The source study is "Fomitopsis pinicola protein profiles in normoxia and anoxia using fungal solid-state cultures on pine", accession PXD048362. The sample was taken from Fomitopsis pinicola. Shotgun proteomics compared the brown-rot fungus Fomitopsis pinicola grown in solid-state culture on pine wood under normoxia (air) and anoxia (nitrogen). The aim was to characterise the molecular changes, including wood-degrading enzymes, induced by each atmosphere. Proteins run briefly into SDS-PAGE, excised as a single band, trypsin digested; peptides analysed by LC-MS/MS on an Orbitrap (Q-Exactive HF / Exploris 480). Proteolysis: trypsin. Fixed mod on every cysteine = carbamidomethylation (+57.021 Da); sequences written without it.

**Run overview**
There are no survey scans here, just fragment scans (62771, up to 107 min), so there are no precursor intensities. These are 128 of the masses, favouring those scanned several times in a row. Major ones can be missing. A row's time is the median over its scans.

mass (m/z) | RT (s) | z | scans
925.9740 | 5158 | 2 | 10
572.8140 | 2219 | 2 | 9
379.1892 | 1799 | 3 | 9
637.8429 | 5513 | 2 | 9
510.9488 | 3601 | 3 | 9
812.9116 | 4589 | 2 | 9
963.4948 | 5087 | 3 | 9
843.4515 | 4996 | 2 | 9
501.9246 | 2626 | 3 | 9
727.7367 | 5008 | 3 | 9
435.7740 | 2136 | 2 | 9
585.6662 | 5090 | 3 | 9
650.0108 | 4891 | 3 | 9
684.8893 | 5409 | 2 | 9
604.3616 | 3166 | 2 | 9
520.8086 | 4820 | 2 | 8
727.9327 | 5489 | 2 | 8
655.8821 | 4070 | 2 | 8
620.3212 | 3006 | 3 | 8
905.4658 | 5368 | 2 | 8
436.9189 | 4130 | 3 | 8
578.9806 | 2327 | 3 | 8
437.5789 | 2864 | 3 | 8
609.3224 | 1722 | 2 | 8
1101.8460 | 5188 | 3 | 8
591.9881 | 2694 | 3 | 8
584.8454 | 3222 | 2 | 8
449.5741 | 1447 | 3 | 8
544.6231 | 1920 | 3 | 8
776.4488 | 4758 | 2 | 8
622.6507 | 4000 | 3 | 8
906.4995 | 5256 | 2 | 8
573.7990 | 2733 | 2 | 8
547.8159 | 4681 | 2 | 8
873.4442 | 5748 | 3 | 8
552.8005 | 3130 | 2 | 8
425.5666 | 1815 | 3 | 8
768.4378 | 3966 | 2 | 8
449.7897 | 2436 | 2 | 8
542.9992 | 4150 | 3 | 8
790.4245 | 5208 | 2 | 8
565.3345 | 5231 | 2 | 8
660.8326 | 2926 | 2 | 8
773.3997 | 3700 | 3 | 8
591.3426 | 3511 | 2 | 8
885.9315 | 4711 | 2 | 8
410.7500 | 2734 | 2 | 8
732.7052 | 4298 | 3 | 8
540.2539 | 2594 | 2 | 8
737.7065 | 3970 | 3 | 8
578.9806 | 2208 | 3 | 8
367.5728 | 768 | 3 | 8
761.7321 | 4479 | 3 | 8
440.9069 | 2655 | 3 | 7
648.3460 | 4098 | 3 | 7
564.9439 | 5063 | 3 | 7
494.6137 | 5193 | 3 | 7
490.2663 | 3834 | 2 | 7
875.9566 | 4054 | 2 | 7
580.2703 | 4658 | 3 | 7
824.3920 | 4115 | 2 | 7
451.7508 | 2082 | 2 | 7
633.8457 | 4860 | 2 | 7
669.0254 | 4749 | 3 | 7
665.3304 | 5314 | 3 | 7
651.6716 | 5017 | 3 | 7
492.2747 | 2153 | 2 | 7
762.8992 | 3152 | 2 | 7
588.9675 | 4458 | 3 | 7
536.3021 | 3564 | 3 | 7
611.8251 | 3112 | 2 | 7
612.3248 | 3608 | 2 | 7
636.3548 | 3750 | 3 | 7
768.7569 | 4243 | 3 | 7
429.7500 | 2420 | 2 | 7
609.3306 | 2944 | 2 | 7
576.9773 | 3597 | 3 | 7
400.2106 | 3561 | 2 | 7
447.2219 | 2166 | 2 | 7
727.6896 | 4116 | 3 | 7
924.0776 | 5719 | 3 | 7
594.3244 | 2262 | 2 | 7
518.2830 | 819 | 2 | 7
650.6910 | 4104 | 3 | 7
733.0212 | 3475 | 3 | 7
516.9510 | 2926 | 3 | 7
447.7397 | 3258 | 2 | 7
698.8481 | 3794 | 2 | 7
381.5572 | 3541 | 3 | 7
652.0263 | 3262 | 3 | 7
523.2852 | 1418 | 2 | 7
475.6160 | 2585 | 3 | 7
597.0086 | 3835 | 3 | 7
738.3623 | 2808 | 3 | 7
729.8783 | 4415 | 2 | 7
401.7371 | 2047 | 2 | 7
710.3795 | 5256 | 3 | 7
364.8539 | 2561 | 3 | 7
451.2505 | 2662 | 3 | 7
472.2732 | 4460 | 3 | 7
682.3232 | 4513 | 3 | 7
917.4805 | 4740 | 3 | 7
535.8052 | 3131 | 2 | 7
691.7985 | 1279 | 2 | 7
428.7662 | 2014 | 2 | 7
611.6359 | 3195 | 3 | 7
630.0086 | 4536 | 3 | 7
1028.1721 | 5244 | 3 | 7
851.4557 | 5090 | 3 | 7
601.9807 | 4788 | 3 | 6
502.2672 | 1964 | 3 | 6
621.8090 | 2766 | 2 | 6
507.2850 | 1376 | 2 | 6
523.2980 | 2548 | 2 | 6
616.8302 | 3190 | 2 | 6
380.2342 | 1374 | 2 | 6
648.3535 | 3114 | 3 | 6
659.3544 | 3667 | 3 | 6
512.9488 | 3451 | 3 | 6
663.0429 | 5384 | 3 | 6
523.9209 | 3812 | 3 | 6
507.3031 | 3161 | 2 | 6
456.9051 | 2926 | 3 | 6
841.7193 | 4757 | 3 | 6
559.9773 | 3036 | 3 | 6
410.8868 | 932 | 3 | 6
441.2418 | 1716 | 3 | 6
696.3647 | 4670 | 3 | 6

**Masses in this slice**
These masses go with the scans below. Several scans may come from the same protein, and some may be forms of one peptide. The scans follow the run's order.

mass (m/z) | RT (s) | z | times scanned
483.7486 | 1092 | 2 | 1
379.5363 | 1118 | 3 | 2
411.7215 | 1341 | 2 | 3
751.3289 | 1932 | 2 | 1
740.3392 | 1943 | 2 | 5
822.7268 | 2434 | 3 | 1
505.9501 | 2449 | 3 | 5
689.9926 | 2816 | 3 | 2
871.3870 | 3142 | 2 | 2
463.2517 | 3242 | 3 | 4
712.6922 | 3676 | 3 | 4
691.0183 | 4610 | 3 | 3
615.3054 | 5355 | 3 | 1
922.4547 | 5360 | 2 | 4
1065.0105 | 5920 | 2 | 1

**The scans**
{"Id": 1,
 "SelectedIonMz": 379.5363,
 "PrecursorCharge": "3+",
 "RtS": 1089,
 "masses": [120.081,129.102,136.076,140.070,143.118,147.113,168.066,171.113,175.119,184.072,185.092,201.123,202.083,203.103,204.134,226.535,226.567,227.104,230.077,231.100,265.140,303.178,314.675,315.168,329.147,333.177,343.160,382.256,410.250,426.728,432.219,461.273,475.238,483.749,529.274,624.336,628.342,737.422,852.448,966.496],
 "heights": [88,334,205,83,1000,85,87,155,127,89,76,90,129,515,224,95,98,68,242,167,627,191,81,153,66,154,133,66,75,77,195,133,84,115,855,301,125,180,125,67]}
What each peak is: a2 143.118 | y1-H2O 129.102 | y5 624.336 | y2 204.134 | imm(Y) 136.076 | y6 737.422 | b2 171.113 | y3 333.177 | y3-H2O 315.168 | y4 461.273 | internal-NDL 343.160 | y7 852.448 | y8^2 483.749 | y1 147.113 | y8-NH3^2 475.238 | y7^2 426.728 | y8 966.496 | internal-VND 329.147
Leading candidate: AVNDLYKEGK, probability 99%
Source protein: NADP-dependent oxidoreductase domain-containing protein (FOMPIDRAFT_1124669, S8FCD8, Fomitopsis schrenkii)

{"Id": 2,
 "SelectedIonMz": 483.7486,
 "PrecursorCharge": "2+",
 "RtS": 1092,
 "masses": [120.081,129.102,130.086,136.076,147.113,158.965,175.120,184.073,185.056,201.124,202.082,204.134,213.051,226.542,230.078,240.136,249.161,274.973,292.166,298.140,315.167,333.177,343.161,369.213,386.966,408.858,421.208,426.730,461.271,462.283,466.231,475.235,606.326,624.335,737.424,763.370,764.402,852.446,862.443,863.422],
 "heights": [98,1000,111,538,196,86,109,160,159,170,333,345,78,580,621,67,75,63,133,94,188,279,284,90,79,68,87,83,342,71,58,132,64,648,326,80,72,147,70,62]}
Against scan 1, this peptide measures about 170.10 Da lighter. The peaks in common include scan 1's y1, y2, y3, y4, y5, y6, y7 and y7^2.
What each peak is: y1-H2O 129.102 | y5 624.335 | b2 230.078 | imm(Y) 136.076 | y2 204.134 | y4 461.271 | a2 202.082 | y6 737.424 | b3 343.161 | y3 333.177 | y1 147.113 | a3 315.167 | y7 852.446 | internal-YK 292.166 | precursor-NH3^2 475.235 | y1-NH3 130.086 | y6^2 369.213 | internal-YKE 421.208 | y7^2 426.730 | b6 763.370 | b2-NH3 213.051 | y5-H2O 606.326
Leading candidate: NDLYKEGK, probability 99%
Source protein: NADP-dependent oxidoreductase domain-containing protein (FOMPIDRAFT_1124669, S8FCD8, Fomitopsis schrenkii)

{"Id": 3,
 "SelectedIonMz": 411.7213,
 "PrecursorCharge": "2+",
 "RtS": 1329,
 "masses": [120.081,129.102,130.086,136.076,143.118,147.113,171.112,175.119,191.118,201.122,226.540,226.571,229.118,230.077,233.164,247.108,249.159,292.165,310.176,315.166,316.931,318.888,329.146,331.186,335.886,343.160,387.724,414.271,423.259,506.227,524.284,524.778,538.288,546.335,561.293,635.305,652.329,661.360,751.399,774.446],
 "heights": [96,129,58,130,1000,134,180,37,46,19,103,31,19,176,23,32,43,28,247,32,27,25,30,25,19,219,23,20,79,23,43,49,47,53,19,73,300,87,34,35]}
Relative to scan 1, the neutral mass is about 314.16 Da lighter. The peaks in common include that scan's b2 and y1. Moved by the same mass: that scan's y5 to 310.176 (y2 here), y6 to 423.259 (y3 here), y7 to 538.288 (y4 here), y8 to 652.329 (y5 here).
What each peak is: a2 143.118 | y5 652.329 | y2 310.176 | internal-NDL 343.160 | b2 171.112 | internal-ND 230.077 | y1 147.113 | imm(Y) 136.076 | y1-H2O 129.102 | y3 423.259 | y5-NH3 635.305 | y1-NH3 130.086 | y4 538.288 | y6 751.399 | internal-VND 329.146 | y2-H2O 292.165 | internal-NDLY 506.227 | internal-DL-CO 201.122 | internal-DL 229.118
Leading candidate: AVNDLYK, probability 99%
Source protein: NADP-dependent oxidoreductase domain-containing protein (FOMPIDRAFT_1124669, S8FCD8, Fomitopsis schrenkii)

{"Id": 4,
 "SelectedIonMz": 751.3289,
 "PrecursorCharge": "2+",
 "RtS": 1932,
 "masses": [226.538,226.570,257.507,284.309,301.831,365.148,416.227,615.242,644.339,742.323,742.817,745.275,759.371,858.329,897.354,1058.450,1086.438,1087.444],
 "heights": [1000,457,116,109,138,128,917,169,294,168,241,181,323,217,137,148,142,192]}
What each peak is: y4 416.227 | y7 759.371 | y6 644.339 | precursor-NH3^2 742.817 | b7 858.329 | b9 isotope 1087.444 | b5 615.242 | precursor-H2O^2 742.323 | a9 1058.450 | b9 1086.438 | b3 365.148
Leading candidate: YNSLDQDVEPGSR with a sodium ion in place of a proton (+21.982 Da) (unlocalised), probability 40%
Source protein: NADP-dependent oxidoreductase domain-containing protein (FOMPIDRAFT_1124669, S8FCD8, Fomitopsis schrenkii), if the peptide is right

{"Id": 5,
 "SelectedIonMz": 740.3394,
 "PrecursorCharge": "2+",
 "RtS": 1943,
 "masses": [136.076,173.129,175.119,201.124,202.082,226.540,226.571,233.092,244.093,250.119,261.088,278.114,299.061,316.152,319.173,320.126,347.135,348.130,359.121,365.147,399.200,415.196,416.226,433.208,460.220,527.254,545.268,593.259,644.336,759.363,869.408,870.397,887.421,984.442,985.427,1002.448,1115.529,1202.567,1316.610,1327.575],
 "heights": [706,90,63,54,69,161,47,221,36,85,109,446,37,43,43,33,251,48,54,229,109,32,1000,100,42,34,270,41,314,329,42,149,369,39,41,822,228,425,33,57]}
What each peak is: y4 416.226 | y9 1002.448 | imm(Y) 136.076 | b2 278.114 | y11 1202.567 | y8 887.421 | y7 759.363 | y6 644.336 | y5 545.268 | b3-H2O 347.135 | b3 365.147 | y10 1115.529 | y8-NH3 870.397 | y4-NH3 399.200 | b2-NH3 261.088 | internal-SL-CO 173.129 | a2 250.119 | internal-NS 202.082 | y1 175.119 | internal-SL 201.124 | internal-DQD 359.121 | internal-SLD 316.152 | y3 319.173 | y8-H2O 869.408 | b4-H2O 460.220 | b5 593.259 | y9-NH3 985.427 | y9-H2O 984.442 | internal-DQ 244.093 | y5-H2O 527.254 | y12 1316.610
Leading candidate: YNSLDQDVEPGSR, probability 99%
Source protein: NADP-dependent oxidoreductase domain-containing protein (FOMPIDRAFT_1124669, S8FCD8, Fomitopsis schrenkii)

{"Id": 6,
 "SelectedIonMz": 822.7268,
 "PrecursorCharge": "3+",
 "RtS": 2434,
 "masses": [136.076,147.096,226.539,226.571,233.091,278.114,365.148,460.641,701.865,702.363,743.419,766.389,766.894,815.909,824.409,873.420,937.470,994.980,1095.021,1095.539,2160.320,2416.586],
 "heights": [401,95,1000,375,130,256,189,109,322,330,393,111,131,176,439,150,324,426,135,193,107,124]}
What each peak is: y18^2 994.980 | imm(Y) 136.076 | y7 743.419 | y13^2 isotope 702.363 | y17^2 937.470 | y13^2 701.865 | b2 278.114 | b3 365.148 | y15^2 815.909 | y20^2 1095.021 | y14^2 isotope 766.894 | y14^2 766.389
Leading candidate: YNSLDQDVEPGSRFDPTKGQGR, probability 90%
Source protein: NADP-dependent oxidoreductase domain-containing protein (FOMPIDRAFT_1124669, S8FCD8, Fomitopsis schrenkii)

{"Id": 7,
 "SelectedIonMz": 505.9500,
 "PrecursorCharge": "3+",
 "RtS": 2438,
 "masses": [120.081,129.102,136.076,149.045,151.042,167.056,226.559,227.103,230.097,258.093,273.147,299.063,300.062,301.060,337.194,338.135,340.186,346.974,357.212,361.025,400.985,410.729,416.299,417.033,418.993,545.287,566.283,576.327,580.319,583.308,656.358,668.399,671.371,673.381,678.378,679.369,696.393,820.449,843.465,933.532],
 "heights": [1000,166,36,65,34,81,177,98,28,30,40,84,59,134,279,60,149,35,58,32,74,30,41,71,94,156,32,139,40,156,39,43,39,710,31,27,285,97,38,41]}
What each peak is: imm(F) 120.081 | y5 673.381 | b6 696.393 | y5^2 337.194 | y1-H2O 129.102 | b5 583.308 | b3-NH3 340.186 | y4 576.327 | internal-EP 227.103 | y6 820.449 | b3 357.212 | a6 668.399 | y3 416.299 | y7 933.532 | y9^2 580.319 | y5-NH3 656.358 | b7 843.465 | b5-NH3 566.283 | b6-H2O 678.378 | y6^2 410.729 | internal-PC 258.093 | internal-PC-CO 230.097 | b6-NH3 679.369
Leading candidate: KVEPELFPCLRK, probability 99%
Source protein: NADP-dependent oxidoreductase domain-containing protein (FOMPIDRAFT_1124669, S8FCD8, Fomitopsis schrenkii)

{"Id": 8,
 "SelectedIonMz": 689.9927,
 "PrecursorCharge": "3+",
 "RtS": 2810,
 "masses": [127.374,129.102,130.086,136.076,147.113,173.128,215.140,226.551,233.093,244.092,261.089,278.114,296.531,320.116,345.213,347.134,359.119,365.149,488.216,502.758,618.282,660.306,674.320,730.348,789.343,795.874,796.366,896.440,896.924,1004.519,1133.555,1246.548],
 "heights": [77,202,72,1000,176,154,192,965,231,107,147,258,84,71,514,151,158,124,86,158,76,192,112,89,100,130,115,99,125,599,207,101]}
Compared with scan 6, this peptide measures about 398.20 Da lighter. The peaks in common include that scan's b2 and b3. Moved by the same mass, divided by the ion's charge: scan 6's y7 to 345.213 (y3 here), y13^2 to 502.758 (y9^2 here), y18^2 to 795.874 (y14^2 here).
What each peak is: imm(Y) 136.076 | y9 1004.519 | y3 345.213 | b2 278.114 | y10 1133.555 | y1-H2O 129.102 | internal-PGSRFD 660.306 | y1 147.113 | y9^2 502.758 | internal-DQD 359.119 | b3-H2O 347.134 | b2-NH3 261.089 | y14^2 795.874 | b3 365.149 | b14-NH3^2 796.366 | internal-DQ 244.092 | y1-NH3 130.086
Leading candidate: YNSLDQDVEPGSRFDPTK, probability 90%
Source protein: NADP-dependent oxidoreductase domain-containing protein (FOMPIDRAFT_1124669, S8FCD8, Fomitopsis schrenkii)

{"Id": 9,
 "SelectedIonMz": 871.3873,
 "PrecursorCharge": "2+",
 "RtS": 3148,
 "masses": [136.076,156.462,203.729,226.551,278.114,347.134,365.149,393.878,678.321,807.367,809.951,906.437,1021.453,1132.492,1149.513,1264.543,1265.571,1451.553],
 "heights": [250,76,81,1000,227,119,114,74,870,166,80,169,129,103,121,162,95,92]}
Relative to scan 5, this peptide measures about 262.10 Da heavier. Recurring here: scan 5's b2 and b3. Moved by the same mass: scan 5's y4 to 678.321 (y6 here), y5 to 807.367 (y7 here), y6 to 906.437 (y8 here), y7 to 1021.453 (y9 here), y8 to 1149.513 (y10 here).
What each peak is: y6 678.321 | imm(Y) 136.076 | b2 278.114 | y8 906.437 | y7 807.367 | y11 1264.543 | y9 1021.453 | y10 1149.513 | b3-H2O 347.134 | b3 365.149 | y10-NH3 1132.492
Leading candidate: YNSLDQDVEPGSRFD, probability 99%
Source protein: NADP-dependent oxidoreductase domain-containing protein (FOMPIDRAFT_1124669, S8FCD8, Fomitopsis schrenkii)

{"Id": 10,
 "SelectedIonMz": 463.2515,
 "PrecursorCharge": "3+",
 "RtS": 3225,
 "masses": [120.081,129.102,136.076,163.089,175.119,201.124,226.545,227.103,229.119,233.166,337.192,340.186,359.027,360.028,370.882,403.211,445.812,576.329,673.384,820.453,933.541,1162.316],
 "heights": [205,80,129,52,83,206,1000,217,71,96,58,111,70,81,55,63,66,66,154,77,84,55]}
Against scan 7, the neutral mass is about 128.10 Da lighter. Shared peaks include scan 7's y4, y5, y5^2, y6 and y7. Moved by the same mass: scan 7's b3 to 229.119 (b2 here).
What each peak is: a2 201.124 | imm(F) 120.081 | y5 673.384 | internal-PEL 340.186 | y7 933.541 | y1-H2O 129.102 | y6 820.453 | b2 229.119 | y4 576.329 | y5^2 337.192
Leading candidate: VEPELFPCLRK, probability 99%
Source protein: NADP-dependent oxidoreductase domain-containing protein (FOMPIDRAFT_1124669, S8FCD8, Fomitopsis schrenkii)

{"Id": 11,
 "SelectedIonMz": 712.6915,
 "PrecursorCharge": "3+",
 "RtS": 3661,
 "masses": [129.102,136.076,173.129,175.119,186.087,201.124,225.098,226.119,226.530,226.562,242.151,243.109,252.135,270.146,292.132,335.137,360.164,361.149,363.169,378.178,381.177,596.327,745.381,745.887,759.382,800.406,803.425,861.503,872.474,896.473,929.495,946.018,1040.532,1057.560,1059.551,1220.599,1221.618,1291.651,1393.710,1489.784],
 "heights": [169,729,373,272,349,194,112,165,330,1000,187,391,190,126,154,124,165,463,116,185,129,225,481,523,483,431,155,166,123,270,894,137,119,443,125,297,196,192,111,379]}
What each peak is: y8 929.495 | imm(Y) 136.076 | y13^2 isotope 745.887 | y6 759.382 | y13^2 745.381 | y9 1057.560 | y14-H2O^2 800.406 | b3 243.109 | b2 186.087 | y1 175.119 | y5 596.327 | y11 1291.651 | internal-PTA-H2O 252.135 | internal-IQ 242.151 | internal-QP 226.119 | internal-YQ 292.132 | internal-PTA 270.146 | internal-NGY 335.137 | y7 872.474 | y9-NH3 1040.532 | internal-AYQ 363.169 | b3-H2O 225.098
Leading candidate: ANGYIQPTAYQGIYNAVHR, probability 99%
Source protein: NADP-dependent oxidoreductase domain-containing protein (FOMPIDRAFT_1124669, S8FCD8, Fomitopsis schrenkii)

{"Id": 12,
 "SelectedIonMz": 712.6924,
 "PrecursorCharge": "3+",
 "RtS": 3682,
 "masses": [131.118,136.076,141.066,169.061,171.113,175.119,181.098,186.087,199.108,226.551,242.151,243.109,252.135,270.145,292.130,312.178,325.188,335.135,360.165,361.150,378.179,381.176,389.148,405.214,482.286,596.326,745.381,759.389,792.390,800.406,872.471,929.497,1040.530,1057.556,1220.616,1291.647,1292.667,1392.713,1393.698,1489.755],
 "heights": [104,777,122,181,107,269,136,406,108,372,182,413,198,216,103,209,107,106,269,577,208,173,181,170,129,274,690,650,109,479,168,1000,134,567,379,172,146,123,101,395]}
The same precursor as scan 11 and at about the same time. Recurring here: that scan's y1, y5, y6, y7, y8, y9, y11 and y13^2.
What each peak is: y8 929.497 | imm(Y) 136.076 | y13^2 745.381 | y6 759.389 | y9 1057.556 | y14-H2O^2 800.406 | b3 243.109 | b2 186.087 | y13 1489.755 | y10 1220.616 | y5 596.326 | y1 175.119 | internal-PTA 270.145 | y2 312.178 | internal-PTA-H2O 252.135 | internal-IQ 242.151 | b4-NH3 389.148 | b2-NH3 169.061 | y11 1291.647 | internal-YIQ 405.214 | y7 872.471 | internal-PT-H2O 181.098 | y9-NH3 1040.530 | y4 482.286 | y12 1392.713 | internal-PT 199.108 | internal-GI 171.113 | internal-NGY 335.135 | internal-YQ 292.130
Leading candidate: ANGYIQPTAYQGIYNAVHR, probability 99%
Source protein: NADP-dependent oxidoreductase domain-containing protein (FOMPIDRAFT_1124669, S8FCD8, Fomitopsis schrenkii)

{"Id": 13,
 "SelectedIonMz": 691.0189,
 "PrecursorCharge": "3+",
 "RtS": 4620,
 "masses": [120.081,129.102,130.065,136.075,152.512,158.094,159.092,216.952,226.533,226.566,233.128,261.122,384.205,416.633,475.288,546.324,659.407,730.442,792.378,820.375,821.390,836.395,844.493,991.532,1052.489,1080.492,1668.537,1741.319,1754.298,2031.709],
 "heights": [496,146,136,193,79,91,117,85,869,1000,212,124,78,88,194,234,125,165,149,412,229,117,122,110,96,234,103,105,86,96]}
What each peak is: imm(F) 120.081 | b6 820.375 | y5 546.324 | b8 1080.492 | y4 475.288 | imm(Y) 136.075 | y7 730.442 | a6 792.378 | y1-H2O 129.102 | y6 659.407 | y8 844.493 | imm(W) 159.092 | a8 1052.489
Leading candidate: ARYWNEPYFNAIASIQK, probability 45%; alternatively ARYWNEPYFNALASLQK, probability 45%
The sequence fits with Ile and with Leu.
Source protein: NADP-dependent oxidoreductase domain-containing protein (FOMPIDRAFT_1124669, S8FCD8, Fomitopsis schrenkii)

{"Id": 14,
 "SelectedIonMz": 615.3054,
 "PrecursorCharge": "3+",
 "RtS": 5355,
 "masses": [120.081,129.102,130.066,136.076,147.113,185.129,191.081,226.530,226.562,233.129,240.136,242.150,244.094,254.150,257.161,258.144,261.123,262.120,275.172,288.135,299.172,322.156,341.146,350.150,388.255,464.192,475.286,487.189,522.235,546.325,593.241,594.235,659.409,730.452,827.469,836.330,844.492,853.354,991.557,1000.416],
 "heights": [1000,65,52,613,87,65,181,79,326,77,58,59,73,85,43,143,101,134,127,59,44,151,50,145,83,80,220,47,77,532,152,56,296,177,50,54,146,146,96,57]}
What each peak is: imm(F) 120.081 | imm(Y) 136.076 | y5 546.325 | y6 659.409 | y4 475.286 | y7 730.452 | b4 593.241 | a2 322.156 | b6 853.354 | y8 844.492 | b2 350.150 | y2-NH3 258.144 | internal-FN 262.120 | y2 275.172 | internal-PY 261.123 | y9 991.557 | y1 147.113 | y3 388.255 | b3 464.192 | internal-PY-CO 233.129 | internal-PYFN 522.235 | internal-NE 244.094 | y1-H2O 129.102 | internal-AI 185.129 | internal-IQ 242.150 | b7 1000.416 | b6-NH3 836.330 | internal-NEP 341.146 | y8-NH3 827.469 | internal-NAI 299.172 | y2-H2O 257.161
Leading candidate: YWNEPYFNAIASIQK, probability 50%; alternatively YWNEPYFNALASLQK, probability 50%
The sequence fits with Ile and with Leu.
Source protein: NADP-dependent oxidoreductase domain-containing protein (FOMPIDRAFT_1124669, S8FCD8, Fomitopsis schrenkii)

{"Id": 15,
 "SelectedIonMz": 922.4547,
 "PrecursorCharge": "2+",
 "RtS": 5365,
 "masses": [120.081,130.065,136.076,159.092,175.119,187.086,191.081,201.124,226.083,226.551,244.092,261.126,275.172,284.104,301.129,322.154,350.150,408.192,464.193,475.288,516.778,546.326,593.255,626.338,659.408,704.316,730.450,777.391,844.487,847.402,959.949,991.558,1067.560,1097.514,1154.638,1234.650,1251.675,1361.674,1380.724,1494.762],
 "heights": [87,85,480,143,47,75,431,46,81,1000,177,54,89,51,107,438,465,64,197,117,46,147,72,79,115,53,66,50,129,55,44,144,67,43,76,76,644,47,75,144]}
What each peak is: y11 1251.675 | imm(Y) 136.076 | b2 350.150 | a2 322.154 | b3 464.193 | internal-NE 244.092 | y5 546.326 | y9 991.558 | y13 1494.762 | imm(W) 159.092 | y8 844.487 | y4 475.288 | y6 659.408 | internal-WN 301.129 | y2 275.172 | imm(F) 120.081 | internal-NE-H2O 226.083 | y11^2 626.338 | y11-NH3 1234.650 | y10 1154.638 | y12 1380.724 | y7 730.450 | internal-PYF 408.192 | internal-PY 261.126 | internal-SI 201.124
Leading candidate: YWNEPYFNAIASIQK, probability 50%; alternatively YWNEPYFNALASLQK, probability 50%
The sequence fits with Ile and with Leu.
Source protein: NADP-dependent oxidoreductase domain-containing protein (FOMPIDRAFT_1124669, S8FCD8, Fomitopsis schrenkii)

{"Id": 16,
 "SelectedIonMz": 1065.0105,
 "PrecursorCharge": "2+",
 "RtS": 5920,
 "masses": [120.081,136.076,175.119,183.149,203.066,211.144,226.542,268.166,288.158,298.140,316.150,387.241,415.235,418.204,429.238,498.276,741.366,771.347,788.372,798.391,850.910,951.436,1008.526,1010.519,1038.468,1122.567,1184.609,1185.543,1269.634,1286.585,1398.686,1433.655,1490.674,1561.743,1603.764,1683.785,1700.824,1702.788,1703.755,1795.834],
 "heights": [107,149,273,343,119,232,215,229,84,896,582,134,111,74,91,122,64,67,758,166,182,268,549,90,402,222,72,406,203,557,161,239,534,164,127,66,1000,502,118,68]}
What each peak is: y10 1008.526 | y1 175.119 | y11 1122.567 | y12 1269.634 | y8 798.391 | y14 1561.743 | y13 1398.686 | imm(Y) 136.076 | imm(F) 120.081 | y16 1795.834 | y7 741.366
Leading candidate: YGISFYEFNPLGGGFFTGR, probability 99%
Source protein: NADP-dependent oxidoreductase domain-containing protein (FOMPIDRAFT_1124669, S8FCD8, Fomitopsis schrenkii)
Probable second peptide in the scan: DSILPLGFTFSYPCLQDR [z=2] - b2 203.066 | b3 316.150 | y3 418.204 | b4 429.238 | y6 788.372 | y7 951.436 | y8 1038.468 | y9 1185.543 | y10 1286.585 | y11 1433.655 | y12 1490.674 | y13 1603.764

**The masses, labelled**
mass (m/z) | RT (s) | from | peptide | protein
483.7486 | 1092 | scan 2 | NDLYKEGK | NADP-dependent oxidoreductase domain-containing protein (S8FCD8)
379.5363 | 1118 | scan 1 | AVNDLYKEGK | NADP-dependent oxidoreductase domain-containing protein (S8FCD8)
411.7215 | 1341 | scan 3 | AVNDLYK | NADP-dependent oxidoreductase domain-containing protein (S8FCD8)
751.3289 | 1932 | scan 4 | YNSLDQDVEPGSR + a sodium ion in place of a proton (+21.982 Da) (site open) (only a guess) | NADP-dependent oxidoreductase domain-containing protein (S8FCD8), if the peptide is right
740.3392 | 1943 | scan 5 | YNSLDQDVEPGSR | NADP-dependent oxidoreductase domain-containing protein (S8FCD8)
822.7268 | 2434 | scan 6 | YNSLDQDVEPGSRFDPTKGQGR | NADP-dependent oxidoreductase domain-containing protein (S8FCD8)
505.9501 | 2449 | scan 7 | KVEPELFPCLRK | NADP-dependent oxidoreductase domain-containing protein (S8FCD8)
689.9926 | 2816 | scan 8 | YNSLDQDVEPGSRFDPTK | NADP-dependent oxidoreductase domain-containing protein (S8FCD8)
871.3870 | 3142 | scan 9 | YNSLDQDVEPGSRFD | NADP-dependent oxidoreductase domain-containing protein (S8FCD8)
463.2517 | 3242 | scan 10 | VEPELFPCLRK | NADP-dependent oxidoreductase domain-containing protein (S8FCD8)
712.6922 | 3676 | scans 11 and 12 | ANGYIQPTAYQGIYNAVHR | NADP-dependent oxidoreductase domain-containing protein (S8FCD8)
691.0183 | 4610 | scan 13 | ARYWNEPYFNAIASIQK (I or L uncertain) | NADP-dependent oxidoreductase domain-containing protein (S8FCD8)
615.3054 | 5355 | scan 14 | YWNEPYFNAIASIQK (I or L uncertain) | NADP-dependent oxidoreductase domain-containing protein (S8FCD8)
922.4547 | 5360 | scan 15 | YWNEPYFNAIASIQK (I or L uncertain) | NADP-dependent oxidoreductase domain-containing protein (S8FCD8)
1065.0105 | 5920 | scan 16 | YGISFYEFNPLGGGFFTGR | NADP-dependent oxidoreductase domain-containing protein (S8FCD8)

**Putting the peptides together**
- Scans 1, 2, 3, 5, 6, 7, 8, 9, 10, 11, 12, 13, 14, 15 and 16: 13 peptides of NADP-dependent oxidoreductase domain-containing protein (FOMPIDRAFT_1124669, S8FCD8, Fomitopsis schrenkii). These scans cover residues 140-149, 172-243 and 247-263 of its 340 residues. Scan 4 may belong here too.